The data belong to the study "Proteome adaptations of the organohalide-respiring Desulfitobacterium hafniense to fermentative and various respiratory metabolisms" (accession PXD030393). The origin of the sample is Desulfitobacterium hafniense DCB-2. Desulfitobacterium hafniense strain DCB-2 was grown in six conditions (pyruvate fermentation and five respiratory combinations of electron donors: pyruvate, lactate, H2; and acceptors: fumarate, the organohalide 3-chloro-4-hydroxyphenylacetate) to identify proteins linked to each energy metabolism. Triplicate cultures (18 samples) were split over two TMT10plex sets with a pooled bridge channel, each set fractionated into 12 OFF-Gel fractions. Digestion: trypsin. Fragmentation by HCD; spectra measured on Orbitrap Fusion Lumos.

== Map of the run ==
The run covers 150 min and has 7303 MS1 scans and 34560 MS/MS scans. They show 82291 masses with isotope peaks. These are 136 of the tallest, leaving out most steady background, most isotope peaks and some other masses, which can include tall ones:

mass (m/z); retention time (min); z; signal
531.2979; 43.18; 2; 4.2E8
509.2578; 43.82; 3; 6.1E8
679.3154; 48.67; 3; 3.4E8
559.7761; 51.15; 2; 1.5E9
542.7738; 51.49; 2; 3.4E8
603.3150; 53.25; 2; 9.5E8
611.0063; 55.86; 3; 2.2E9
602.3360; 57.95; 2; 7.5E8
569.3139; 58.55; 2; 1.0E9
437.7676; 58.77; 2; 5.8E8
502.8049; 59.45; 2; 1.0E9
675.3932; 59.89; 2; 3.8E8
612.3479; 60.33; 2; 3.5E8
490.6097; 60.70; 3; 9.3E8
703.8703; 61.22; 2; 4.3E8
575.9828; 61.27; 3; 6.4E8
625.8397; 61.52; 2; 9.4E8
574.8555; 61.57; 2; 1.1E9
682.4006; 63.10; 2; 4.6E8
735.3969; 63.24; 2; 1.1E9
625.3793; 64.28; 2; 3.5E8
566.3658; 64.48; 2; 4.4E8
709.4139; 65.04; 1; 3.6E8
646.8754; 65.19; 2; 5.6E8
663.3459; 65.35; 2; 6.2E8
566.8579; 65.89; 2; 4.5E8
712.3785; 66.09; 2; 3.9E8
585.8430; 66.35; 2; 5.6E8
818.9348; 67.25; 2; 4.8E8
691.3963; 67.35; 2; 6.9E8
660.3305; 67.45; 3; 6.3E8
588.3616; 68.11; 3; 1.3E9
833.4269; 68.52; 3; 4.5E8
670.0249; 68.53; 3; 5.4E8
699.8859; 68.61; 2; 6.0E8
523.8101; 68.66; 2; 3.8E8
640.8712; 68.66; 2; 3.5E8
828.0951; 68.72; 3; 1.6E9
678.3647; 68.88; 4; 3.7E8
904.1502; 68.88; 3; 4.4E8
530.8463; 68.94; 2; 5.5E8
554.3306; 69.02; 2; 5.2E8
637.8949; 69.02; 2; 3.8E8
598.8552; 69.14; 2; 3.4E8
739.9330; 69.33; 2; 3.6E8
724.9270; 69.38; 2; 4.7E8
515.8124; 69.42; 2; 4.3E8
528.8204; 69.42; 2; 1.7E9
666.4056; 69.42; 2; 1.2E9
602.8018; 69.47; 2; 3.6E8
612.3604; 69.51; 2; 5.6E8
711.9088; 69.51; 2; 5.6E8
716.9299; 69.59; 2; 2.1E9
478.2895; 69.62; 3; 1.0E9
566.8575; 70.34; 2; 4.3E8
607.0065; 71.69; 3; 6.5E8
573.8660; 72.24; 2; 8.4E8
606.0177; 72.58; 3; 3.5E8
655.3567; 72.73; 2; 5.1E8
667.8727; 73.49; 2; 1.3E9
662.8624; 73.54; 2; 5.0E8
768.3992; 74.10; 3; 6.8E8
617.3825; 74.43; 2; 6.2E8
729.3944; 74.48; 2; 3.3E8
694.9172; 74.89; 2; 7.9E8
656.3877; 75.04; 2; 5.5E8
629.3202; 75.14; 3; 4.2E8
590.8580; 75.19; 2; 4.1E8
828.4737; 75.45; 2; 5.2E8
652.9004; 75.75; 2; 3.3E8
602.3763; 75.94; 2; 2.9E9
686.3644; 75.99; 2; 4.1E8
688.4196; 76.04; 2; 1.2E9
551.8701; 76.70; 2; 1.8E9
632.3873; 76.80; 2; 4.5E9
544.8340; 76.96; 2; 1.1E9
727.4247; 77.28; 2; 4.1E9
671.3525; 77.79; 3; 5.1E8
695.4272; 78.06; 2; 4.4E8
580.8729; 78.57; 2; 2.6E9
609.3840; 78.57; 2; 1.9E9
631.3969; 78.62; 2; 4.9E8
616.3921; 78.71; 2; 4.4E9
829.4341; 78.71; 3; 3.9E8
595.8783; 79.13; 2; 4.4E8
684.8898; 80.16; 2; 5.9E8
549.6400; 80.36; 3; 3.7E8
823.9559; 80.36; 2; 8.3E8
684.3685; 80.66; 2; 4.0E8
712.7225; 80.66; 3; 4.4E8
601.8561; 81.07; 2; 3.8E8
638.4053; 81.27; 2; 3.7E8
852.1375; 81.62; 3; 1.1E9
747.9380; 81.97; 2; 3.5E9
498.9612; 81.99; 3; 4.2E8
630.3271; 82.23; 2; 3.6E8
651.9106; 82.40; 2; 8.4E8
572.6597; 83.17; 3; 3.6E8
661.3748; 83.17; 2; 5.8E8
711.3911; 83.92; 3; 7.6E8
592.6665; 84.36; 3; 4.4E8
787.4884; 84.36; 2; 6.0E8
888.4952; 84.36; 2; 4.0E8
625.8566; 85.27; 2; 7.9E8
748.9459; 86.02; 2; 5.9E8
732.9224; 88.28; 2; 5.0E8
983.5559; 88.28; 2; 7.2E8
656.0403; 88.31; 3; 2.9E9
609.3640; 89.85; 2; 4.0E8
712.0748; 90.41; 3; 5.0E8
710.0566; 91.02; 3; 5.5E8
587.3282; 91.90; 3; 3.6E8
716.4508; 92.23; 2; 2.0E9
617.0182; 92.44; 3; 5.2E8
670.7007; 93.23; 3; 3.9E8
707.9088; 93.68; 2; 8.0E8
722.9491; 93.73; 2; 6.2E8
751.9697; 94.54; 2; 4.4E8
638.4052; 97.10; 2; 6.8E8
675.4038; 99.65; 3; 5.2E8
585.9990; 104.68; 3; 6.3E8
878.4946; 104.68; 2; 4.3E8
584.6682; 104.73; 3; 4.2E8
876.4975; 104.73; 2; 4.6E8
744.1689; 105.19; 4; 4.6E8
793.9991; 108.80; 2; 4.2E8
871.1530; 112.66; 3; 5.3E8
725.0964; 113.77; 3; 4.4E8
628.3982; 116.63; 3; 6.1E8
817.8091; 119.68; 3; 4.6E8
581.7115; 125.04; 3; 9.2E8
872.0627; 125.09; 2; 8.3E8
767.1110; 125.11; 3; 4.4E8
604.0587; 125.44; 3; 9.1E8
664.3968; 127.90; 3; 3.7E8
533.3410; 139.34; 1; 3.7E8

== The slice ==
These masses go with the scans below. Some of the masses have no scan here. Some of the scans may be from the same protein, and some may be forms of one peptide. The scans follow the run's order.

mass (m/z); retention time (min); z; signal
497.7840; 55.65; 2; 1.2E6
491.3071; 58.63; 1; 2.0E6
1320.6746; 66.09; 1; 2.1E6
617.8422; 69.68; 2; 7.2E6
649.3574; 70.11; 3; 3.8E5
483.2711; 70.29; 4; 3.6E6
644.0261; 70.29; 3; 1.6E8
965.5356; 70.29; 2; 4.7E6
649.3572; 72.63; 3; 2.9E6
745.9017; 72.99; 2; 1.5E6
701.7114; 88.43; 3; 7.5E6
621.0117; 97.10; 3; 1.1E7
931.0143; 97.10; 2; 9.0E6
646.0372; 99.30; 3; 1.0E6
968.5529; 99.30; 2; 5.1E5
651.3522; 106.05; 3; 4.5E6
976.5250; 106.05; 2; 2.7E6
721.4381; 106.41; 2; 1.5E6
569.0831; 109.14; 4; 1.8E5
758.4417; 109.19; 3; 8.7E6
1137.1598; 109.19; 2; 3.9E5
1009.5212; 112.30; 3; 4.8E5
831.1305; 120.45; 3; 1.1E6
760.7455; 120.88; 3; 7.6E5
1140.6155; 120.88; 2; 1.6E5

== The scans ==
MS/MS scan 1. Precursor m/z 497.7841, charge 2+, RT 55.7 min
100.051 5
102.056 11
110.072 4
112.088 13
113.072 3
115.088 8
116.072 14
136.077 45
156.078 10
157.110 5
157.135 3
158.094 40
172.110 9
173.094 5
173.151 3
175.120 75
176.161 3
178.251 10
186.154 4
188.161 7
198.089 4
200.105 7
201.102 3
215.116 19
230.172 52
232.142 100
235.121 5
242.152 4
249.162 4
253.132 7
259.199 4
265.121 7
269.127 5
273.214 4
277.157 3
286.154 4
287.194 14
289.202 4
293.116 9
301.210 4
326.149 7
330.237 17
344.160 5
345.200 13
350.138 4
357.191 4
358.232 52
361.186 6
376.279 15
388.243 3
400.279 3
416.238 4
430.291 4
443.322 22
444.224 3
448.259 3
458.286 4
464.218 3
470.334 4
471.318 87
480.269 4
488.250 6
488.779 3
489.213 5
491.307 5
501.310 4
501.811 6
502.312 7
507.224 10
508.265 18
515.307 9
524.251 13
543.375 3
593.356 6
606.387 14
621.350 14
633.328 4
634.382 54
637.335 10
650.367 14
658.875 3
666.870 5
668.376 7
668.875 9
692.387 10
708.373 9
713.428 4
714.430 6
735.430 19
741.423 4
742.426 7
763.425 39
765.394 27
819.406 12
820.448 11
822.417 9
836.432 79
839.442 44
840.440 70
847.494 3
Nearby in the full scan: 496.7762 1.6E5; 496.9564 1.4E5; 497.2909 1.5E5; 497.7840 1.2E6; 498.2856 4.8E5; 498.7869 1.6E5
Top candidate: [TMT6plex]-GAIYEGR, 99%
Peak identities:
m/z 175.120: y1
m/z 232.142: y2
m/z 361.186: y3
m/z 524.251: y4
m/z 637.335: y5
m/z 708.373: y6
m/z 287.194: b1
m/z 358.232: b2
m/z 471.318: b3
m/z 634.382: b4
m/z 763.425: b5
m/z 820.448: b6
m/z 157.110: y1-H2O
m/z 158.094: y1-NH3
m/z 215.116: y2-NH3
m/z 344.160: y3-NH3
m/z 507.224: y4-NH3
m/z 259.199: a1
m/z 330.237: a2
m/z 443.322: a3
m/z 606.387: a4
m/z 735.430: a5
m/z 488.779: prec-H2O 2+
m/z 249.162: IY-CO internal
m/z 265.121: YE-CO internal
m/z 277.157: IY internal
m/z 293.116: YE internal
m/z 350.138: YEG internal
m/z 102.056: imm E
m/z 112.088: imm R-NH3
m/z 136.077: imm Y
m/z 230.172: tag ion

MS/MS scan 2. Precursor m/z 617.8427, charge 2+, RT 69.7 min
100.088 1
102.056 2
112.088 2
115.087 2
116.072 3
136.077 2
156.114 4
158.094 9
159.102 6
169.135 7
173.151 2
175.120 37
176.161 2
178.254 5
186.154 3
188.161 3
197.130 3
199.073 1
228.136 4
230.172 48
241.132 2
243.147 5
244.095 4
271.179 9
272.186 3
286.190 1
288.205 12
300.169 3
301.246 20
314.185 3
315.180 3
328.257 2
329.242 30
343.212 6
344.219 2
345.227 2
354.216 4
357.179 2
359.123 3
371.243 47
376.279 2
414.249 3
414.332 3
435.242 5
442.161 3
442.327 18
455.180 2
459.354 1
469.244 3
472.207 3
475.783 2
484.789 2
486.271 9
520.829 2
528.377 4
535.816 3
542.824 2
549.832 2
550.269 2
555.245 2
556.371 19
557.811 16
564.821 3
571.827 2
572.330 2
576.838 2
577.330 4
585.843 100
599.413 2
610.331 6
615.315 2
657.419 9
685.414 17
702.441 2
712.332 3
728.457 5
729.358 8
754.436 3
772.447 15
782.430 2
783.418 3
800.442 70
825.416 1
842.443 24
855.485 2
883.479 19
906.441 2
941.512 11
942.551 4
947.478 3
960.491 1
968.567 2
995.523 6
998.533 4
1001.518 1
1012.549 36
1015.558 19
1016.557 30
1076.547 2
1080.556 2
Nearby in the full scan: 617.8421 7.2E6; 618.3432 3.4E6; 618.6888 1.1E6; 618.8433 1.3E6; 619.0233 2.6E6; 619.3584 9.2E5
Top candidate: [TMT6plex]-VLNEDM[Oxidation]IR, 99%
Peak identities:
m/z 175.120: y1
m/z 288.205: y2
m/z 435.242: y3
m/z 550.269: y4
m/z 906.441: y7
m/z 329.242: b1
m/z 442.327: b2
m/z 556.371: b3
m/z 685.414: b4
m/z 800.442: b5
m/z 947.478: b6
m/z 158.094: y1-NH3
m/z 271.179: y2-NH3
m/z 371.243: y3-CH4SO
m/z 486.271: y4-CH4SO
m/z 615.315: y5-CH4SO
m/z 729.358: y6-CH4SO
m/z 842.443: y7-CH4SO
m/z 782.430: b5-H2O
m/z 783.418: b5-NH3
m/z 883.479: b6-CH4SO
m/z 301.246: a1
m/z 414.332: a2
m/z 528.377: a3
m/z 657.419: a4
m/z 772.447: a5
m/z 585.843: prec-CH4SO 2+
m/z 357.179: LNE internal
m/z 359.123: NED internal
m/z 472.207: LNED internal
m/z 102.056: imm E
m/z 112.088: imm R-NH3
m/z 230.172: tag ion

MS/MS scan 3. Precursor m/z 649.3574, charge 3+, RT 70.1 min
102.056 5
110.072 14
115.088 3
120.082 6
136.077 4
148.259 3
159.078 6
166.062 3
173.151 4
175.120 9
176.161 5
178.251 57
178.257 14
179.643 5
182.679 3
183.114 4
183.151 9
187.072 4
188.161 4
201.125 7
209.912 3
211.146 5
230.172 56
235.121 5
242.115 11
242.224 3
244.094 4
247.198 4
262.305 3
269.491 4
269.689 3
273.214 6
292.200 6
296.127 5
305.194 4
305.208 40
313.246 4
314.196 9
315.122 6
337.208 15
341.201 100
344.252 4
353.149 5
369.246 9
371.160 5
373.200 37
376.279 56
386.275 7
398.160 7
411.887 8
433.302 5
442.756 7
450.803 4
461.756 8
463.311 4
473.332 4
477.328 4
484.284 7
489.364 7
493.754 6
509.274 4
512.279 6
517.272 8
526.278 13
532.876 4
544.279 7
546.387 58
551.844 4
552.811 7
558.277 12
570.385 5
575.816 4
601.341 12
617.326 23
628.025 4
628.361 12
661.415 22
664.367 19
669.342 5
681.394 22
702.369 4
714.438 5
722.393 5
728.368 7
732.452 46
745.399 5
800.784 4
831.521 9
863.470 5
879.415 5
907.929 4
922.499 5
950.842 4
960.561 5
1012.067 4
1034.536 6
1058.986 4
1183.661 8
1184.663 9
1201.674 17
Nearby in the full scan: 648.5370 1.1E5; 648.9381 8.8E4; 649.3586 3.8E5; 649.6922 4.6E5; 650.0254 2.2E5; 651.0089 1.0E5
Top candidate: [TMT6plex]-RPM[Oxidation]DP[Oxidation]QEVADGLK[TMT6plex], 65% / [TMT6plex]-RP[Oxidation]MDP[Oxidation]QEVADGLK[TMT6plex], 5%
Peak identities, assuming the first:
m/z 376.279: y1
m/z 489.364: y2
m/z 546.387: y3
m/z 661.415: y4
m/z 732.452: y5
m/z 831.521: y6
m/z 960.561: y7
m/z 1201.674: y9
m/z 601.341: y9 2+
m/z 386.275: b1
m/z 745.399: b4
m/z 373.200: b4 2+
m/z 493.754: b6 2+
m/z 558.277: b7 2+
m/z 714.438: y5-H2O
m/z 1183.661: y9-H2O
m/z 681.394: b4-CH4SO
m/z 728.368: b4-NH3
m/z 922.499: b6-CH4SO
m/z 628.025: prec-CH4SO 3+
m/z 244.094: ADG internal
m/z 353.149: P[Oxidation]QE-H2O internal
m/z 371.160: P[Oxidation]QE internal
m/z 102.056: imm E
m/z 230.172: tag ion
m/z 1184.663: y9-H2O iso1

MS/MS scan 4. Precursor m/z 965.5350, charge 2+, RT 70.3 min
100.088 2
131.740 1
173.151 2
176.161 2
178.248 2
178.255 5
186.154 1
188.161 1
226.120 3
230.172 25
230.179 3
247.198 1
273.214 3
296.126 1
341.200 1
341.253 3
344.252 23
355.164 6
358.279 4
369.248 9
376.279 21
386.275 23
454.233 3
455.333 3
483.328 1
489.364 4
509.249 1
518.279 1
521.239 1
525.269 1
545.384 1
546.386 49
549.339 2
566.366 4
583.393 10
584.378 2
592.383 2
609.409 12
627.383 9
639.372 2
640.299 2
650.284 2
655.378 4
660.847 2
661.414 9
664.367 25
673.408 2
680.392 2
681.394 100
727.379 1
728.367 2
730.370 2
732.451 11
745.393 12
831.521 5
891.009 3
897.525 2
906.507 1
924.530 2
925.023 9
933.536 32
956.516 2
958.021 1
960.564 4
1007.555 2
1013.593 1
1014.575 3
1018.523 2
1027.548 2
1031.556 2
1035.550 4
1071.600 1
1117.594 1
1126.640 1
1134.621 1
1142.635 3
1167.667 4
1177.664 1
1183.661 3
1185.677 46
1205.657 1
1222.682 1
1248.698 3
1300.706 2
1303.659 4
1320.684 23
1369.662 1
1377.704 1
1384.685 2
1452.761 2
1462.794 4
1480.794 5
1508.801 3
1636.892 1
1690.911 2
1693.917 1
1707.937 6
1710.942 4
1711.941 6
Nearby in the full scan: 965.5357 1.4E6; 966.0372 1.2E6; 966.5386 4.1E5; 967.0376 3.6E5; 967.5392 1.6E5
Top candidate: [TMT6plex]-RPM[Oxidation]DPQEVADGLK[TMT6plex], 99%
Peak identities:
m/z 376.279: y1
m/z 489.364: y2
m/z 546.386: y3
m/z 661.414: y4
m/z 732.451: y5
m/z 831.521: y6
m/z 960.564: y7
m/z 1185.677: y9
m/z 1300.706: y10
m/z 386.275: b1
m/z 483.328: b2
m/z 745.393: b4
m/z 1384.685: b10
m/z 1071.600: y8-NH3
m/z 1167.667: y9-H2O
m/z 1480.794: y12-CH4SO
m/z 566.366: b3-CH4SO
m/z 681.394: b4-CH4SO
m/z 727.379: b4-H2O
m/z 728.367: b4-NH3
m/z 906.507: b6-CH4SO
m/z 1035.550: b7-CH4SO
m/z 1134.621: b8-CH4SO
m/z 1205.657: b9-CH4SO
m/z 1320.684: b10-CH4SO
m/z 1377.704: b11-CH4SO
m/z 358.279: a1
m/z 455.333: a2
m/z 933.536: prec-CH4SO 2+
m/z 355.164: PQE internal
m/z 454.233: PQEV internal
m/z 525.269: PQEVA internal
m/z 640.299: PQEVAD internal
m/z 230.172: tag ion

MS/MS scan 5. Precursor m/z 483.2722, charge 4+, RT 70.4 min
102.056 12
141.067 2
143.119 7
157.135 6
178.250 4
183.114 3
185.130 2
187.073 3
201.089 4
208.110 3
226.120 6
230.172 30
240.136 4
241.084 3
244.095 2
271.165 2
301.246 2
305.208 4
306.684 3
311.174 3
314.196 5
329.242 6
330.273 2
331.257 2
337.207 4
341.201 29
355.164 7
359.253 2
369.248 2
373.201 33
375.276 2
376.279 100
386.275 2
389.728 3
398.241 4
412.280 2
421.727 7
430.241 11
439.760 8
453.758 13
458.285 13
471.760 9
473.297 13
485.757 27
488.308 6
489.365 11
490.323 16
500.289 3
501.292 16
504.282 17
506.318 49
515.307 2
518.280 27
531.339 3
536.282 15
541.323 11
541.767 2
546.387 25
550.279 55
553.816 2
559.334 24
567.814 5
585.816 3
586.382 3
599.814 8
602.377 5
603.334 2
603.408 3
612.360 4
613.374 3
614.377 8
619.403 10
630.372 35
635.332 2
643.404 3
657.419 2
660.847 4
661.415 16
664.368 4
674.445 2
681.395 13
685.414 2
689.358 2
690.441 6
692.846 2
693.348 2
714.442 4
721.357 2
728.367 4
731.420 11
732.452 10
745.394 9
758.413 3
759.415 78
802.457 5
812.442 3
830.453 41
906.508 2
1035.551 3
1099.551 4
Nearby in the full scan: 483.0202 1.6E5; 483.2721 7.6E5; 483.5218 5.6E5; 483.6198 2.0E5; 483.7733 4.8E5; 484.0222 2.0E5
The same neutral mass as scan 4, in a different charge state and at about the same time. The peaks in common include that scan's b1, b4, y1, y2, y3, y4 and y5.
Top candidate: [TMT6plex]-RPM[Oxidation]DPQEVADGLK[TMT6plex], 99%
Peak identities:
m/z 376.279: y1
m/z 489.365: y2
m/z 546.387: y3
m/z 661.415: y4
m/z 732.452: y5
m/z 386.275: b1
m/z 630.372: b3
m/z 745.394: b4
m/z 373.201: b4 2+
m/z 421.727: b5 2+
m/z 485.757: b6 2+
m/z 1099.551: b7
m/z 550.279: b7 2+
m/z 599.814: b8 2+
m/z 635.332: b9 2+
m/z 692.846: b10 2+
m/z 721.357: b11 2+
m/z 359.253: y1-NH3
m/z 643.404: y4-H2O
m/z 714.442: y5-H2O
m/z 612.360: b3-H2O
m/z 306.684: b3-H2O 2+
m/z 681.395: b4-CH4SO
m/z 728.367: b4-NH3
m/z 906.508: b6-CH4SO
m/z 1035.551: b7-CH4SO
m/z 541.767: b7-NH3 2+
m/z 602.377: a3
m/z 244.095: ADG internal
m/z 355.164: PQE internal
m/z 102.056: imm E
m/z 230.172: tag ion
m/z 693.348: b10 2+ iso1

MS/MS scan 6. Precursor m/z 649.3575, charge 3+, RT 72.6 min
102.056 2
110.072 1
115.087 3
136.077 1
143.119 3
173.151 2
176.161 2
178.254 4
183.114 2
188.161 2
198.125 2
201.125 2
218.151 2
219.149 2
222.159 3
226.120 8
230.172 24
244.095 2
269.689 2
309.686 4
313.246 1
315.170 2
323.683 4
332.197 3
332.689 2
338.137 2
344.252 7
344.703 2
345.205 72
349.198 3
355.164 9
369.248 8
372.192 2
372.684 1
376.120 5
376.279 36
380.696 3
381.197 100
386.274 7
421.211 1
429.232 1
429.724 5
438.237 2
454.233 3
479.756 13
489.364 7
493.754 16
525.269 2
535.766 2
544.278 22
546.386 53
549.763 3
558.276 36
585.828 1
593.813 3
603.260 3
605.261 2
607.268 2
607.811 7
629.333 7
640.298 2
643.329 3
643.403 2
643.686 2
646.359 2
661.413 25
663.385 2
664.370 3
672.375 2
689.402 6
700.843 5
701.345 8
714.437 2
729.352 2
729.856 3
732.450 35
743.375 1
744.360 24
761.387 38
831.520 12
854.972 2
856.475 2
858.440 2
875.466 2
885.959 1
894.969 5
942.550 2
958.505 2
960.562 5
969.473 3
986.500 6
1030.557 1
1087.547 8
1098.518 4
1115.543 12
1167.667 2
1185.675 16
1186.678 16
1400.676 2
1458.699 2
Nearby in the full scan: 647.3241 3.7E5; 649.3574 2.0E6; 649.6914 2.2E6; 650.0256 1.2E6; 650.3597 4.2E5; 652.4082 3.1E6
Compared with scan 5, this peptide measures about 15.99 Da heavier. Shared peaks include that scan's b1, y1, y2, y3, y4 and y5. Shifted by that mass, divided by the ion's charge: scan 5's b3 to 646.359, b4 to 761.387, b4 2+ to 381.197, b5 2+ to 429.724, b6 2+ to 493.754.
Top candidate: [TMT6plex]-RPM[Dioxidation]DPQEVADGLK[TMT6plex], 85%
Peak identities:
m/z 376.279: y1
m/z 489.364: y2
m/z 546.386: y3
m/z 661.413: y4
m/z 732.450: y5
m/z 831.520: y6
m/z 960.562: y7
m/z 1185.675: y9
m/z 386.274: b1
m/z 646.359: b3
m/z 323.683: b3 2+
m/z 761.387: b4
m/z 381.197: b4 2+
m/z 858.440: b5
m/z 429.724: b5 2+
m/z 986.500: b6
m/z 493.754: b6 2+
m/z 1115.543: b7
m/z 558.276: b7 2+
m/z 607.811: b8 2+
m/z 643.329: b9 2+
m/z 1400.676: b10
m/z 700.843: b10 2+
m/z 729.352: b11 2+
m/z 643.403: y4-H2O
m/z 714.437: y5-H2O
m/z 942.550: y7-H2O
m/z 1167.667: y9-H2O
m/z 629.333: b3-NH3
m/z 315.170: b3-NH3 2+
m/z 743.375: b4-H2O
m/z 744.360: b4-NH3
m/z 372.192: b4-H2O 2+
m/z 372.684: b4-NH3 2+
m/z 421.211: b5-NH3 2+
m/z 969.473: b6-NH3
m/z 1098.518: b7-NH3
m/z 549.763: b7-NH3 2+
m/z 958.505: a6
m/z 1087.547: a7
m/z 643.686: prec-NH3 3+
m/z 198.125: PQ-CO internal
m/z 226.120: PQ internal
m/z 244.095: ADG internal
m/z 355.164: PQE internal
m/z 376.120: PM[Dioxidation]D internal
m/z 454.233: PQEV internal
m/z 525.269: PQEVA internal
m/z 640.298: PQEVAD internal
m/z 102.056: imm E
m/z 230.172: tag ion
m/z 701.345: b10 2+ iso1
m/z 729.856: b11 2+ iso1
m/z 1186.678: y9 iso1

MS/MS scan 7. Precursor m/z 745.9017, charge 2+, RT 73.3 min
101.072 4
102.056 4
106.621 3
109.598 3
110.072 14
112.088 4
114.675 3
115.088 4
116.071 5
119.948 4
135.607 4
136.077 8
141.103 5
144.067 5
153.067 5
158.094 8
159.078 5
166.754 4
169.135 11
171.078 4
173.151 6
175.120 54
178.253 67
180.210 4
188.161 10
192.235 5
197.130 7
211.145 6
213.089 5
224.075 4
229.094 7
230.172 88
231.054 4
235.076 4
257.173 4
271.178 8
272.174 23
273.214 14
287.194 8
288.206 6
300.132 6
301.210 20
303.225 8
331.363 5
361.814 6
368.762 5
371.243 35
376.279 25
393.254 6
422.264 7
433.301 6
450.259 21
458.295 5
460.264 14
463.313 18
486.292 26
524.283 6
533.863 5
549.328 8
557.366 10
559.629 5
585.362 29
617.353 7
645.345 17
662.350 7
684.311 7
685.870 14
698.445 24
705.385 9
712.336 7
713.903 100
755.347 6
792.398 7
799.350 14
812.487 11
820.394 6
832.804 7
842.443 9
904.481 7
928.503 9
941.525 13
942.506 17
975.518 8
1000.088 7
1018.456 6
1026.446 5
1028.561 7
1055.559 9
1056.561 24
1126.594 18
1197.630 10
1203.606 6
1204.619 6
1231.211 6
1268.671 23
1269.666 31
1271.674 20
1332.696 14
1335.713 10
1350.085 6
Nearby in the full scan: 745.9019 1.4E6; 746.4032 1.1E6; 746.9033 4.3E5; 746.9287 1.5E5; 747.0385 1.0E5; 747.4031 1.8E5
Relative to scan 2, the neutral mass is about 256.12 Da heavier. The peaks in common include scan 2's y1 and y2. Shifted by that mass: that scan's b1 to 585.362 (b4 here), b2 to 698.445 (b5 here), b3 to 812.487 (b6 here), b4 to 941.525 (b7 here), b5 to 1056.561 (b8 here).
Top candidate: [TMT6plex]-AANVLNEDM[Oxidation]IR, 99%
Peak identities:
m/z 175.120: y1
m/z 288.206: y2
m/z 301.210: b1
m/z 486.292: b3
m/z 585.362: b4
m/z 698.445: b5
m/z 812.487: b6
m/z 941.525: b7
m/z 1056.561: b8
m/z 1203.606: b9
m/z 158.094: y1-NH3
m/z 271.178: y2-NH3
m/z 371.243: y3-CH4SO
m/z 842.443: y7-CH4SO
m/z 1055.559: y9-CH4SO
m/z 1126.594: y10-CH4SO
m/z 273.214: a1
m/z 458.295: a3
m/z 557.366: a4
m/z 1028.561: a8
m/z 713.903: prec-CH4SO 2+
m/z 102.056: imm E
m/z 112.088: imm R-NH3
m/z 230.172: tag ion
m/z 1204.619: b9 iso1

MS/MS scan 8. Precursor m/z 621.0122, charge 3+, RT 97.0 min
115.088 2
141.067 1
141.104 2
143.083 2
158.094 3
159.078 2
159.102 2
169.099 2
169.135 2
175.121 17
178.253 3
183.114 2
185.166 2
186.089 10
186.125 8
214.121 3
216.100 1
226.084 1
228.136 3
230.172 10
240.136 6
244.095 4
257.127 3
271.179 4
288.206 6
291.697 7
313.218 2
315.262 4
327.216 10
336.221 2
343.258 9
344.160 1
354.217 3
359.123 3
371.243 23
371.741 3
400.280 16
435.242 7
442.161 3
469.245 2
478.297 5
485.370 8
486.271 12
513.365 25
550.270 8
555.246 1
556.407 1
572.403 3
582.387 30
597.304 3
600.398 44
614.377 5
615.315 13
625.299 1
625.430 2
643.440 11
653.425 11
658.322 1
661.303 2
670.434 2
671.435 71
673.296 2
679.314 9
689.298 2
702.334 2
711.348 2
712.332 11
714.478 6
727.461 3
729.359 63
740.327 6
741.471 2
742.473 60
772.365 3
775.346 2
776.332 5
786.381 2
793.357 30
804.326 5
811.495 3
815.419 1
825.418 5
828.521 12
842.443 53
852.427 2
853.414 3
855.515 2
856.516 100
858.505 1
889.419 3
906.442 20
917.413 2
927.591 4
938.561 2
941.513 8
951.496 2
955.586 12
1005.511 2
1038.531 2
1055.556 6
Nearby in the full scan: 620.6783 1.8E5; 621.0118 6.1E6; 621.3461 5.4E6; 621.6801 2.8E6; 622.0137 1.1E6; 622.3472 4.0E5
Relative to scan 7, this peptide measures about 370.23 Da heavier. The peaks in common include scan 7's y1 and y2. Moved by the same mass: scan 7's b1 to 671.435 (b5 here), b3 to 856.516 (b7 here), b4 to 955.586 (b8 here).
Top candidate: [TMT6plex]-IGISAANVLNEDM[Oxidation]IR, 99%
Peak identities:
m/z 175.121: y1
m/z 288.206: y2
m/z 435.242: y3
m/z 550.270: y4
m/z 679.314: y5
m/z 793.357: y6
m/z 906.442: y7
m/z 1005.511: y8
m/z 343.258: b1
m/z 400.280: b2
m/z 513.365: b3
m/z 600.398: b4
m/z 671.435: b5
m/z 742.473: b6
m/z 856.516: b7
m/z 955.586: b8
m/z 158.094: y1-NH3
m/z 271.179: y2-NH3
m/z 371.243: y3-CH4SO
m/z 486.271: y4-CH4SO
m/z 615.315: y5-CH4SO
m/z 661.303: y5-H2O
m/z 729.359: y6-CH4SO
m/z 775.346: y6-H2O
m/z 776.332: y6-NH3
m/z 842.443: y7-CH4SO
m/z 889.419: y7-NH3
m/z 941.513: y8-CH4SO
m/z 1055.556: y9-CH4SO
m/z 582.387: b4-H2O
m/z 653.425: b5-H2O
m/z 938.561: b8-NH3
m/z 315.262: a1
m/z 485.370: a3
m/z 572.403: a4
m/z 643.440: a5
m/z 714.478: a6
m/z 828.521: a7
m/z 927.591: a8
m/z 115.088: AA-CO internal
m/z 141.067: SA-H2O internal
m/z 143.083: AA internal
m/z 159.078: SA internal
m/z 186.089: AN internal
m/z 186.125: NV-CO internal
m/z 214.121: NV internal
m/z 216.100: NE-CO internal
m/z 226.084: NE-H2O internal
m/z 228.136: LN internal
m/z 244.095: NE internal
m/z 257.127: AAN internal
m/z 344.160: SAAN internal
m/z 359.123: NED internal
m/z 230.172: tag ion

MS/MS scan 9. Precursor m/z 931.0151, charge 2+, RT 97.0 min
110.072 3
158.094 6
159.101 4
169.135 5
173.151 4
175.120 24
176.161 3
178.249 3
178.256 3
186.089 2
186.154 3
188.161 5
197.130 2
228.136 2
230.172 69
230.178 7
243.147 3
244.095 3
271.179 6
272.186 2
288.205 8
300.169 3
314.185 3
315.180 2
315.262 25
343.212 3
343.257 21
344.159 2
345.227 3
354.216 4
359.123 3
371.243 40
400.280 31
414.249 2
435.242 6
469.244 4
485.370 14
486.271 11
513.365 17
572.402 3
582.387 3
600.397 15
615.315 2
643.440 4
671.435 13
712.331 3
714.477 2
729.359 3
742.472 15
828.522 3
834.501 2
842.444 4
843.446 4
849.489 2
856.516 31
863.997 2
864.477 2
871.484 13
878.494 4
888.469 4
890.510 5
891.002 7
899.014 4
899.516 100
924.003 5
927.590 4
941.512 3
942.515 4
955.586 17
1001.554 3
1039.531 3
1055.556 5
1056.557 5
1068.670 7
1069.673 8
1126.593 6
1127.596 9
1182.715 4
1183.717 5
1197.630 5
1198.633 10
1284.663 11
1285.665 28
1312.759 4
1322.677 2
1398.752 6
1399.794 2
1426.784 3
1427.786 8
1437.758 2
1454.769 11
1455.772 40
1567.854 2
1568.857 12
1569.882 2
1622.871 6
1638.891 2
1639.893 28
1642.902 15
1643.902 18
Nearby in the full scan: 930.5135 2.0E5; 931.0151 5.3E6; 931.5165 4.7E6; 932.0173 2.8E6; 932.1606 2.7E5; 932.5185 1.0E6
The same neutral mass as scan 8, in a different charge state and at about the same time. The peaks in common include scan 8's b4, b5, b6, b7, b8, y1, y2 and y3.
Top candidate: [TMT6plex]-IGISAANVLNEDM[Oxidation]IR, 99%
Peak identities:
m/z 175.120: y1
m/z 288.205: y2
m/z 435.242: y3
m/z 343.257: b1
m/z 400.280: b2
m/z 513.365: b3
m/z 600.397: b4
m/z 671.435: b5
m/z 742.472: b6
m/z 856.516: b7
m/z 955.586: b8
m/z 1068.670: b9
m/z 1182.715: b10
m/z 1426.784: b12
m/z 158.094: y1-NH3
m/z 271.179: y2-NH3
m/z 371.243: y3-CH4SO
m/z 486.271: y4-CH4SO
m/z 615.315: y5-CH4SO
m/z 729.359: y6-CH4SO
m/z 842.444: y7-CH4SO
m/z 941.512: y8-CH4SO
m/z 1055.556: y9-CH4SO
m/z 1126.593: y10-CH4SO
m/z 1197.630: y11-CH4SO
m/z 1284.663: y12-CH4SO
m/z 1454.769: y14-CH4SO
m/z 582.387: b4-H2O
m/z 315.262: a1
m/z 485.370: a3
m/z 572.402: a4
m/z 643.440: a5
m/z 714.477: a6
m/z 828.522: a7
m/z 927.590: a8
m/z 899.014: prec-CH4SO 2+
m/z 344.159: SAAN internal
m/z 359.123: NED internal
m/z 230.172: tag ion
m/z 843.446: y7-CH4SO iso1
m/z 942.515: y8-CH4SO iso1
m/z 1056.557: y9-CH4SO iso1
m/z 1069.673: b9 iso1
m/z 1183.717: b10 iso1

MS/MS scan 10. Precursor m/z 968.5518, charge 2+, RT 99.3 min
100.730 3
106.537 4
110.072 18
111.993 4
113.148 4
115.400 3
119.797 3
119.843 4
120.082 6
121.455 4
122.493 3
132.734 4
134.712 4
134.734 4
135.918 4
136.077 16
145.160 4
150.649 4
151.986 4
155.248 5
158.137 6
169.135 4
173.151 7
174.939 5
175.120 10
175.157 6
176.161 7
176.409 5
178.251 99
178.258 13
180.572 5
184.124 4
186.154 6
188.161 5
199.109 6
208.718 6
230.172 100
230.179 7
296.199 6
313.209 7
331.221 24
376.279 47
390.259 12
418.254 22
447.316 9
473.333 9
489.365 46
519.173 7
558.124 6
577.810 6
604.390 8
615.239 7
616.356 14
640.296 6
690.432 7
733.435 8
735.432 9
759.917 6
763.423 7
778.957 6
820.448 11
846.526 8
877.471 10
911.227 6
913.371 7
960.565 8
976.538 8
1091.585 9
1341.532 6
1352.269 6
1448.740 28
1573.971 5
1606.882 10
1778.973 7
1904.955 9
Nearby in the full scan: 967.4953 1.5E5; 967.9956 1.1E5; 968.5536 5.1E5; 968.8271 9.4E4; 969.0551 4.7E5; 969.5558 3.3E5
Top candidate: [TMT6plex]-TSPTFGGVNLEDIK[TMT6plex], 99%
Peak identities:
m/z 376.279: y1
m/z 489.365: y2
m/z 604.390: y3
m/z 733.435: y4
m/z 846.526: y5
m/z 960.565: y6
m/z 331.221: b1
m/z 418.254: b2
m/z 616.356: b4
m/z 763.423: b5
m/z 820.448: b6
m/z 877.471: b7
m/z 976.538: b8
m/z 390.259: a2
m/z 735.432: a5
m/z 120.082: imm F
m/z 230.172: tag ion

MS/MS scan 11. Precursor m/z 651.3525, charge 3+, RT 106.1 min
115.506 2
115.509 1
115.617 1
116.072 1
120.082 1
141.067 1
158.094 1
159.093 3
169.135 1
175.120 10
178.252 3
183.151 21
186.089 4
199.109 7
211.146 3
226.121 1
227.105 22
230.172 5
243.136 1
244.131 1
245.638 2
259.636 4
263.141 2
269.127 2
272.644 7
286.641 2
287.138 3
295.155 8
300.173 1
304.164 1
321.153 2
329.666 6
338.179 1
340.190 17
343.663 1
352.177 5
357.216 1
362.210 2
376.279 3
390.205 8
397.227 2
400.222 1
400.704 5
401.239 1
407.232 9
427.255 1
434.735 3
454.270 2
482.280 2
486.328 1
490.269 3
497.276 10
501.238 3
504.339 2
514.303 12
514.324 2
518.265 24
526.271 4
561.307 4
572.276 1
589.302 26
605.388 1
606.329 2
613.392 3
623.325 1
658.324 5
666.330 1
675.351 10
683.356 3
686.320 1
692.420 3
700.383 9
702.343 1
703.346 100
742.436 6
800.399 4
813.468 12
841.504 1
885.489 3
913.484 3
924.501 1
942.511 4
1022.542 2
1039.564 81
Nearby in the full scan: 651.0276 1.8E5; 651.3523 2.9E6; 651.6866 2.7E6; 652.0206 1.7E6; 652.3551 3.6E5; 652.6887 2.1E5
Top candidate: [TMT6plex]-C[Carbamidomethyl]QANPIPEIWPIER, 99%
Peak identities:
m/z 175.120: y1
m/z 304.164: y2
m/z 514.303: y4
m/z 700.383: y5
m/z 813.468: y6
m/z 942.511: y7
m/z 1039.564: y8
m/z 390.205: b1
m/z 518.265: b2
m/z 589.302: b3
m/z 703.346: b4
m/z 800.399: b5
m/z 913.484: b6
m/z 158.094: y1-NH3
m/z 287.138: y2-NH3
m/z 400.222: y3-NH3
m/z 497.276: y4-NH3
m/z 683.356: y5-NH3
m/z 924.501: y7-H2O
m/z 1022.542: y8-NH3
m/z 501.238: b2-NH3
m/z 572.276: b3-NH3
m/z 686.320: b4-NH3
m/z 362.210: a1
m/z 490.269: a2
m/z 561.307: a3
m/z 675.351: a4
m/z 885.489: a6
m/z 183.151: PI-CO internal
m/z 186.089: AN internal
m/z 199.109: PE-CO internal
m/z 211.146: PI internal
m/z 227.105: PE internal
m/z 243.136: EI internal
m/z 300.173: IW internal
m/z 340.190: IPE internal
m/z 397.227: IWP internal
m/z 526.271: PEIW internal
m/z 623.325: PEIWP internal
m/z 159.093: imm W
m/z 230.172: tag ion

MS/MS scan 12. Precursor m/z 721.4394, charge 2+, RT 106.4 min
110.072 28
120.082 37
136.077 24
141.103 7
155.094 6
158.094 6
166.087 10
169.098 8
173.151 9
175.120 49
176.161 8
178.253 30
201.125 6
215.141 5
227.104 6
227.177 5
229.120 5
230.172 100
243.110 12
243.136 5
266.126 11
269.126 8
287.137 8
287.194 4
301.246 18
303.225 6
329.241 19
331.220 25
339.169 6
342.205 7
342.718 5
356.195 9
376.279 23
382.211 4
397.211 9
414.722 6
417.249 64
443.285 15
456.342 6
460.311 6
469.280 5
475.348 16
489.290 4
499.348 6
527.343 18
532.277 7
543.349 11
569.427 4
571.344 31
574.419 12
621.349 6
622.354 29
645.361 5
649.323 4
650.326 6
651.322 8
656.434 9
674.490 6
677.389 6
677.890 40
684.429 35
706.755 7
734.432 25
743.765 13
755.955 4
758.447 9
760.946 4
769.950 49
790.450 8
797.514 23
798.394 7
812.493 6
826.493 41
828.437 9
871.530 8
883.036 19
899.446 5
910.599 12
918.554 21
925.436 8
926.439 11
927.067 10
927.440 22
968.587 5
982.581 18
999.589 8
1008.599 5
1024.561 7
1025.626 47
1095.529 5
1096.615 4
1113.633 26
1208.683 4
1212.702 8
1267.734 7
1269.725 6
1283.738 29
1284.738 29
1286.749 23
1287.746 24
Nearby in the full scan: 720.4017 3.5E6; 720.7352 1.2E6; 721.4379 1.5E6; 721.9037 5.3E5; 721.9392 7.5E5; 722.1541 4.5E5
Top candidate: [TMT6plex]-VNQLLLDIER, 99%
Peak identities:
m/z 175.120: y1
m/z 417.249: y3
m/z 532.277: y4
m/z 645.361: y5
m/z 758.447: y6
m/z 871.530: y7
m/z 999.589: y8
m/z 1113.633: y9
m/z 329.241: b1
m/z 443.285: b2
m/z 571.344: b3
m/z 684.429: b4
m/z 797.514: b5
m/z 910.599: b6
m/z 1025.626: b7
m/z 158.094: y1-NH3
m/z 287.137: y2-NH3
m/z 1096.615: y9-NH3
m/z 1008.599: b7-NH3
m/z 301.246: a1
m/z 543.349: a3
m/z 656.434: a4
m/z 342.205: LLD internal
m/z 356.195: NQL internal
m/z 469.280: NQLL internal
m/z 230.172: tag ion

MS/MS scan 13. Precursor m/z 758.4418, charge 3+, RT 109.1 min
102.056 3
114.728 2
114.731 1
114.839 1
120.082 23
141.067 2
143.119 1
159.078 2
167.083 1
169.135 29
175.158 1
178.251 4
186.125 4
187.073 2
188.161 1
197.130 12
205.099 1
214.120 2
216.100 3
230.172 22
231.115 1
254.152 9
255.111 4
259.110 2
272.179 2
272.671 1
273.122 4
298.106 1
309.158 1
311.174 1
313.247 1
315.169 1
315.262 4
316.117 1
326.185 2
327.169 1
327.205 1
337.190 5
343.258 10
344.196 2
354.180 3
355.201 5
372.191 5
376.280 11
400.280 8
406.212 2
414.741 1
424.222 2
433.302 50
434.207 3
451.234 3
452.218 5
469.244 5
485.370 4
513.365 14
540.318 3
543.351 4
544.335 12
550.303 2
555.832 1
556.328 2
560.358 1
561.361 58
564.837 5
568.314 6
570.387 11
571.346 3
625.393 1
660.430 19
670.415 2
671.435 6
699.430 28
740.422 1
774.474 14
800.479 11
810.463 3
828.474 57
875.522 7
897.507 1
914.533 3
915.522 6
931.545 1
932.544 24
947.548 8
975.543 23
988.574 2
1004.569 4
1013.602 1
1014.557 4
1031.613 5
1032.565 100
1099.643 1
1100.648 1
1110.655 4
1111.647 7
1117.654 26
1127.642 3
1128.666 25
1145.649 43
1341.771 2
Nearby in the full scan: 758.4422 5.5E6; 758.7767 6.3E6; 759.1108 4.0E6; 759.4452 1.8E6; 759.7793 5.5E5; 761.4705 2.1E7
Top candidate: [TMT6plex]-IGLGEEFGLPVGTNVQGK[TMT6plex], 99%
Peak identities:
m/z 376.280: y1
m/z 433.302: y2
m/z 561.361: y3
m/z 660.430: y4
m/z 774.474: y5
m/z 875.522: y6
m/z 932.544: y7
m/z 1031.613: y8
m/z 1128.666: y9
m/z 564.837: y9 2+
m/z 343.258: b1
m/z 400.280: b2
m/z 513.365: b3
m/z 570.387: b4
m/z 699.430: b5
m/z 828.474: b6
m/z 975.543: b7
m/z 1032.565: b8
m/z 1145.649: b9
m/z 1341.771: b11
m/z 543.351: y3-H2O
m/z 544.335: y3-NH3
m/z 272.671: y3-NH3 2+
m/z 914.533: y7-H2O
m/z 915.522: y7-NH3
m/z 1013.602: y8-H2O
m/z 1110.655: y9-H2O
m/z 1111.647: y9-NH3
m/z 555.832: y9-H2O 2+
m/z 556.328: y9-NH3 2+
m/z 810.463: b6-H2O
m/z 1014.557: b8-H2O
m/z 1127.642: b9-H2O
m/z 315.262: a1
m/z 485.370: a3
m/z 671.435: a5
m/z 800.479: a6
m/z 947.548: a7
m/z 1004.569: a8
m/z 1117.654: a9
m/z 141.067: GT-H2O internal
m/z 159.078: GT internal
m/z 169.135: PV-CO internal
m/z 186.125: NV-CO internal
m/z 187.073: GE internal
m/z 197.130: PV internal
m/z 205.099: FG internal
m/z 214.120: NV internal
m/z 216.100: TN internal
m/z 254.152: PVG internal
m/z 255.111: GTN-H2O internal
m/z 273.122: GTN internal
m/z 298.106: GEE-H2O internal
m/z 315.169: TNV internal
m/z 316.117: GEE internal
m/z 355.201: PVGT internal
m/z 372.191: VGTN internal
m/z 469.244: PVGTN internal
m/z 568.314: PVGTNV internal
m/z 102.056: imm E
m/z 120.082: imm F
m/z 230.172: tag ion

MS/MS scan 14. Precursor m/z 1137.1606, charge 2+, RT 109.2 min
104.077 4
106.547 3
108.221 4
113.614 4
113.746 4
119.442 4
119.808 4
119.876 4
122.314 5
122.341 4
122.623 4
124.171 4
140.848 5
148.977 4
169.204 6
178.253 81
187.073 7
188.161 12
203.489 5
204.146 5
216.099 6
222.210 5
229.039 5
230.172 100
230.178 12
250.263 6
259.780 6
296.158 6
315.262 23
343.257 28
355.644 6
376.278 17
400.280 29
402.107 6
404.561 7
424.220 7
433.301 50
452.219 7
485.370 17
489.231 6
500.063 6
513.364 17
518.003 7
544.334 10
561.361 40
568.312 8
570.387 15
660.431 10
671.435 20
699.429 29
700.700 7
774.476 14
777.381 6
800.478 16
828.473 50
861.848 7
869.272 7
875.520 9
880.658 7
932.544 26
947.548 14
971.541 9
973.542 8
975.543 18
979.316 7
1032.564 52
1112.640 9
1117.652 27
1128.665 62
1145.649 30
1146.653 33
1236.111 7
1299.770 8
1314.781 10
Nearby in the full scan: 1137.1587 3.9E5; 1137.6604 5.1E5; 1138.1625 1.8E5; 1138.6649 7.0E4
The same neutral mass as scan 13, at another charge and at about the same time. Shared peaks include that scan's y1, y2, y3, y4, y5, y6, y7 and y9.
Top candidate: [TMT6plex]-IGLGEEFGLPVGTNVQGK[TMT6plex], 99%
Peak identities:
m/z 376.278: y1
m/z 433.301: y2
m/z 561.361: y3
m/z 660.431: y4
m/z 774.476: y5
m/z 875.520: y6
m/z 932.544: y7
m/z 1128.665: y9
m/z 343.257: b1
m/z 400.280: b2
m/z 513.364: b3
m/z 570.387: b4
m/z 699.429: b5
m/z 828.473: b6
m/z 975.543: b7
m/z 1032.564: b8
m/z 1145.649: b9
m/z 544.334: y3-NH3
m/z 315.262: a1
m/z 485.370: a3
m/z 671.435: a5
m/z 800.478: a6
m/z 947.548: a7
m/z 1117.652: a9
m/z 187.073: GE internal
m/z 216.099: TN internal
m/z 568.312: PVGTNV internal
m/z 230.172: tag ion
m/z 1146.653: b9 iso1

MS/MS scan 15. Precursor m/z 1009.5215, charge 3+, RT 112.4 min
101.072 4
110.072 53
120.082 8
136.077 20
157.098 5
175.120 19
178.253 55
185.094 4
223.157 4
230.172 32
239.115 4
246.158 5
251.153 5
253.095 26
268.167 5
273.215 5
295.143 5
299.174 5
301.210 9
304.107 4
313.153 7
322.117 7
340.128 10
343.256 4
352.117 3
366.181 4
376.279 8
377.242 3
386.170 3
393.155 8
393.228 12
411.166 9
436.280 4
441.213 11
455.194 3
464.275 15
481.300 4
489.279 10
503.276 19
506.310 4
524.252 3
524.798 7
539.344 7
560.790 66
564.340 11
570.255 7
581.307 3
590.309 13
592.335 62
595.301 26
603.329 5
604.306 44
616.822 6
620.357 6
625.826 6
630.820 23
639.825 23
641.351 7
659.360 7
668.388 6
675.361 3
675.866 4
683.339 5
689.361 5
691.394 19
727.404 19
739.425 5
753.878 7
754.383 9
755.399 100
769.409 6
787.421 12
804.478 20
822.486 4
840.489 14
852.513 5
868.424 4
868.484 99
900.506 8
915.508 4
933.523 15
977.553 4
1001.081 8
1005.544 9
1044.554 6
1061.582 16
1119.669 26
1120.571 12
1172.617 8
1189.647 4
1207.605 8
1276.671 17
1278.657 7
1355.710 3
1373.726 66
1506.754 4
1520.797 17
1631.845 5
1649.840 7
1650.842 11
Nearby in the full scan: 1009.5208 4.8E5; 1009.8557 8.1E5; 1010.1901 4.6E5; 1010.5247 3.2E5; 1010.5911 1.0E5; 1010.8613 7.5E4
Top candidate: [TMT6plex]-AYQYLHDSAVEFPSQQELANIFAR, 99%
Peak identities:
m/z 175.120: y1
m/z 246.158: y2
m/z 393.228: y3
m/z 506.310: y4
m/z 620.357: y5
m/z 691.394: y6
m/z 804.478: y7
m/z 933.523: y8
m/z 1061.582: y9
m/z 1189.647: y10
m/z 1276.671: y11
m/z 1373.726: y12
m/z 1520.797: y13
m/z 1649.840: y14
m/z 301.210: b1
m/z 464.275: b2
m/z 592.335: b3
m/z 755.399: b4
m/z 868.484: b5
m/z 1005.544: b6
m/z 503.276: b6 2+
m/z 1120.571: b7
m/z 560.790: b7 2+
m/z 1207.605: b8
m/z 604.306: b8 2+
m/z 639.825: b9 2+
m/z 689.361: b10 2+
m/z 1506.754: b11
m/z 753.878: b11 2+
m/z 603.329: y5-NH3
m/z 915.508: y8-H2O
m/z 1044.554: y9-NH3
m/z 1172.617: y10-NH3
m/z 1355.710: y12-H2O
m/z 1631.845: y14-H2O
m/z 595.301: b8-H2O 2+
m/z 630.820: b9-H2O 2+
m/z 273.215: a1
m/z 436.280: a2
m/z 564.340: a3
m/z 727.404: a4
m/z 840.489: a5
m/z 977.553: a6
m/z 157.098: PS-CO internal
m/z 185.094: PS internal
m/z 223.157: LH-CO internal
m/z 251.153: LH internal
m/z 253.095: HD internal
m/z 295.143: PSQ-H2O internal
m/z 299.174: LAN internal
m/z 313.153: PSQ internal
m/z 322.117: HDS-H2O internal
m/z 340.128: HDS internal
m/z 366.181: LHD internal
m/z 386.170: QQE internal
m/z 411.166: HDSA internal
m/z 441.213: PSQQ internal
m/z 455.194: YQY internal
m/z 570.255: PSQQE internal
m/z 683.339: PSQQEL internal
m/z 101.072: imm Q
m/z 110.072: imm H
m/z 120.082: imm F
m/z 136.077: imm Y
m/z 230.172: tag ion
m/z 754.383: b11 2+ iso1
m/z 1650.842: y14 iso1

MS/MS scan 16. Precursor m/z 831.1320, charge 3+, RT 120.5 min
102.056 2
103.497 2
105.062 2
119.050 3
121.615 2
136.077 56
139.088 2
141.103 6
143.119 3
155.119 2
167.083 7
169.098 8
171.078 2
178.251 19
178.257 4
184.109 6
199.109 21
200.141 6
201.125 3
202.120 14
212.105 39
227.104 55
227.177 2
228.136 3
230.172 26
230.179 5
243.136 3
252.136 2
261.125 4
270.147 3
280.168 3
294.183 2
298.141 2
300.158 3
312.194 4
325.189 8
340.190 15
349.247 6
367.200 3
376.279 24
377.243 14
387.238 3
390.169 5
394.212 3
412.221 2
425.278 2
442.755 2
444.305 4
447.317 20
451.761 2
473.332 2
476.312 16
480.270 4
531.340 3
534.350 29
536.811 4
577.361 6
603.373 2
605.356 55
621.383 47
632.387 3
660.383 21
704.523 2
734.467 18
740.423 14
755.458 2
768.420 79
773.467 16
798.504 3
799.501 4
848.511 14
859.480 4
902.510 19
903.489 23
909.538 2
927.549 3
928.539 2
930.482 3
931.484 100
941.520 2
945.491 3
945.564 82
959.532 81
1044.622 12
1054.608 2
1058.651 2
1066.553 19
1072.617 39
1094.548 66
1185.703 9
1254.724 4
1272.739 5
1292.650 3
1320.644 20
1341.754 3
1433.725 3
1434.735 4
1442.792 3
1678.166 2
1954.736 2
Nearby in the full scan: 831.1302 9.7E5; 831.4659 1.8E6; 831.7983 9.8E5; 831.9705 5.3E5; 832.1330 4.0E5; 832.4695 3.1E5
Top candidate: [TMT6plex]-FVEYYYPELLPNLSSAK[TMT6plex], 99%
Peak identities:
m/z 376.279: y1
m/z 447.317: y2
m/z 534.350: y3
m/z 621.383: y4
m/z 734.467: y5
m/z 848.511: y6
m/z 945.564: y7
m/z 1058.651: y8
m/z 377.243: b1
m/z 476.312: b2
m/z 605.356: b3
m/z 768.420: b4
m/z 931.484: b5
m/z 1094.548: b6
m/z 1320.644: b8
m/z 1433.725: b9
m/z 603.373: y4-H2O
m/z 927.549: y7-H2O
m/z 928.539: y7-NH3
m/z 349.247: a1
m/z 577.361: a3
m/z 740.423: a4
m/z 903.489: a5
m/z 1066.553: a6
m/z 1292.650: a8
m/z 184.109: PN-CO internal
m/z 199.109: PE-CO internal
m/z 200.141: NL-CO internal
m/z 201.125: LS internal
m/z 212.105: PN internal
m/z 227.104: PE internal
m/z 227.177: LL internal
m/z 228.136: NL internal
m/z 243.136: EL internal
m/z 261.125: YP internal
m/z 325.189: LPN internal
m/z 340.190: PEL internal
m/z 390.169: YPE internal
m/z 412.221: PNLS internal
m/z 102.056: imm E
m/z 136.077: imm Y
m/z 230.172: tag ion
m/z 1434.735: b9 iso1

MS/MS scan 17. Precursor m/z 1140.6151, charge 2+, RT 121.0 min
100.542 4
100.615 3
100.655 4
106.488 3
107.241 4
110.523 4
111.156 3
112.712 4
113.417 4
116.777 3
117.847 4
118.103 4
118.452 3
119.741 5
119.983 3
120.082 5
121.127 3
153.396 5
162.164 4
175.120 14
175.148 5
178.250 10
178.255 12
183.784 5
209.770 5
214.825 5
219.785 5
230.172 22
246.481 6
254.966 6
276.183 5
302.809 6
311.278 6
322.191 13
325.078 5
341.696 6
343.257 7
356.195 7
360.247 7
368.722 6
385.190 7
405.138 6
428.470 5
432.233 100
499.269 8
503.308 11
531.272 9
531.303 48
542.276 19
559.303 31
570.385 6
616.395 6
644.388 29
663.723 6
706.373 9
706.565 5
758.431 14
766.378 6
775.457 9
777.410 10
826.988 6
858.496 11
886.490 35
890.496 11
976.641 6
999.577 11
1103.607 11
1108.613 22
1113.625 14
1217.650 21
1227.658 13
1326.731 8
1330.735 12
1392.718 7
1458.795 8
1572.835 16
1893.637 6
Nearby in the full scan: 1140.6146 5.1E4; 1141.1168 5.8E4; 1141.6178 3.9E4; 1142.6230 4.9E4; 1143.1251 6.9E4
Top candidate: [TMT6plex]-SDVINQINNVLAFPGM[Oxidation]FR, 98%
Peak identities:
m/z 175.120: y1
m/z 322.191: y2
m/z 432.233: b2
m/z 531.303: b3
m/z 644.388: b4
m/z 758.431: b5
m/z 886.490: b6
m/z 999.577: b7
m/z 1113.625: b8
m/z 1227.658: b9
m/z 1326.731: b10
m/z 559.303: y5-CH4SO
m/z 706.373: y6-CH4SO
m/z 777.410: y7-CH4SO
m/z 890.496: y8-CH4SO
m/z 1103.607: y10-CH4SO
m/z 1217.650: y11-CH4SO
m/z 1330.735: y12-CH4SO
m/z 1458.795: y13-CH4SO
m/z 1572.835: y14-CH4SO
m/z 503.308: a3
m/z 616.395: a4
m/z 858.496: a6
m/z 1108.613: prec-CH4SO 2+
m/z 356.195: INQ internal
m/z 120.082: imm F
m/z 230.172: tag ion

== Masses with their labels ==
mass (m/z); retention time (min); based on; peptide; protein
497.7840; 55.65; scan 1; [TMT6plex]-GAIYEGR; Malate dehydrogenase (Oxaloacetate-decarboxylating) (NADP(+)) (B8G047)
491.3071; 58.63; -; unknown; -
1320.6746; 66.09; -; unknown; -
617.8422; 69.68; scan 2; [TMT6plex]-VLNEDM[Oxidation]IR; Malate dehydrogenase (Oxaloacetate-decarboxylating) (NADP(+)) (B8G047)
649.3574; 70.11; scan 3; [TMT6plex]-RPM[Oxidation]DP[Oxidation]QEVADGLK[TMT6plex] (uncertain); Malate dehydrogenase (Oxaloacetate-decarboxylating) (NADP(+)) (B8G047), if the peptide is right
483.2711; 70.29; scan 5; [TMT6plex]-RPM[Oxidation]DPQEVADGLK[TMT6plex]; Malate dehydrogenase (Oxaloacetate-decarboxylating) (NADP(+)) (B8G047)
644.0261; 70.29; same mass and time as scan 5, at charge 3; [TMT6plex]-RPM[Oxidation]DPQEVADGLK[TMT6plex]; Malate dehydrogenase (Oxaloacetate-decarboxylating) (NADP(+)) (B8G047)
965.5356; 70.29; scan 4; [TMT6plex]-RPM[Oxidation]DPQEVADGLK[TMT6plex]; Malate dehydrogenase (Oxaloacetate-decarboxylating) (NADP(+)) (B8G047)
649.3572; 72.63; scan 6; [TMT6plex]-RPM[Dioxidation]DPQEVADGLK[TMT6plex]; Malate dehydrogenase (Oxaloacetate-decarboxylating) (NADP(+)) (B8G047)
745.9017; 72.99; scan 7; [TMT6plex]-AANVLNEDM[Oxidation]IR; Malate dehydrogenase (Oxaloacetate-decarboxylating) (NADP(+)) (B8G047)
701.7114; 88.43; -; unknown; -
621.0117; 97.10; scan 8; [TMT6plex]-IGISAANVLNEDM[Oxidation]IR; Malate dehydrogenase (Oxaloacetate-decarboxylating) (NADP(+)) (B8G047)
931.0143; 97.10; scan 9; [TMT6plex]-IGISAANVLNEDM[Oxidation]IR; Malate dehydrogenase (Oxaloacetate-decarboxylating) (NADP(+)) (B8G047)
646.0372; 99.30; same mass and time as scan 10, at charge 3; [TMT6plex]-TSPTFGGVNLEDIK[TMT6plex]; Malate dehydrogenase (Oxaloacetate-decarboxylating) (NADP(+)) (B8G047)
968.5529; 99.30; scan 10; [TMT6plex]-TSPTFGGVNLEDIK[TMT6plex]; Malate dehydrogenase (Oxaloacetate-decarboxylating) (NADP(+)) (B8G047)
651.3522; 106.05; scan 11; [TMT6plex]-C[Carbamidomethyl]QANPIPEIWPIER; Malate dehydrogenase (Oxaloacetate-decarboxylating) (NADP(+)) (B8G047)
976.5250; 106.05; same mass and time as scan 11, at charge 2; [TMT6plex]-C[Carbamidomethyl]QANPIPEIWPIER; Malate dehydrogenase (Oxaloacetate-decarboxylating) (NADP(+)) (B8G047)
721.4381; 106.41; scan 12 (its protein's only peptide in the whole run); [TMT6plex]-VNQLLLDIER; Endoribonuclease YoeB (B8FRE8) (rests on one peptide)
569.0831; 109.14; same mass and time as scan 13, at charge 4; [TMT6plex]-IGLGEEFGLPVGTNVQGK[TMT6plex]; Hydrogenase, Fe-only (B8FXM1)
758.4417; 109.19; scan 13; [TMT6plex]-IGLGEEFGLPVGTNVQGK[TMT6plex]; Hydrogenase, Fe-only (B8FXM1)
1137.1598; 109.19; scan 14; [TMT6plex]-IGLGEEFGLPVGTNVQGK[TMT6plex]; Hydrogenase, Fe-only (B8FXM1)
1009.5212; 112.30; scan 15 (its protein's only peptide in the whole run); [TMT6plex]-AYQYLHDSAVEFPSQQELANIFAR; menG (rests on one peptide)
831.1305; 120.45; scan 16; [TMT6plex]-FVEYYYPELLPNLSSAK[TMT6plex]; Hydrogenase, Fe-only (B8FXM1)
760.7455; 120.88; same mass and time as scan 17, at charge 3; [TMT6plex]-SDVINQINNVLAFPGM[Oxidation]FR; Malate dehydrogenase (Oxaloacetate-decarboxylating) (NADP(+)) (B8G047)
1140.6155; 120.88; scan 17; [TMT6plex]-SDVINQINNVLAFPGM[Oxidation]FR; Malate dehydrogenase (Oxaloacetate-decarboxylating) (NADP(+)) (B8G047)

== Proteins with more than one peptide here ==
- Scans 1, 2, 4, 5, 6, 7, 8, 9, 10, 11 and 17: 8 peptides of Malate dehydrogenase (Oxaloacetate-decarboxylating) (NADP(+)) (Dhaf_3085, B8G047). These scans cover residues 127-140, 224-230, 265-279, 289-302, 316-333 and 398-410 of its 418 residues. Scan 3 may belong here too.
- Scans 13, 14 and 16: 2 peptides of Hydrogenase, Fe-only (Dhaf_4621, B8FXM1). These scans cover residues 160-177 and 233-249 of its 527 residues.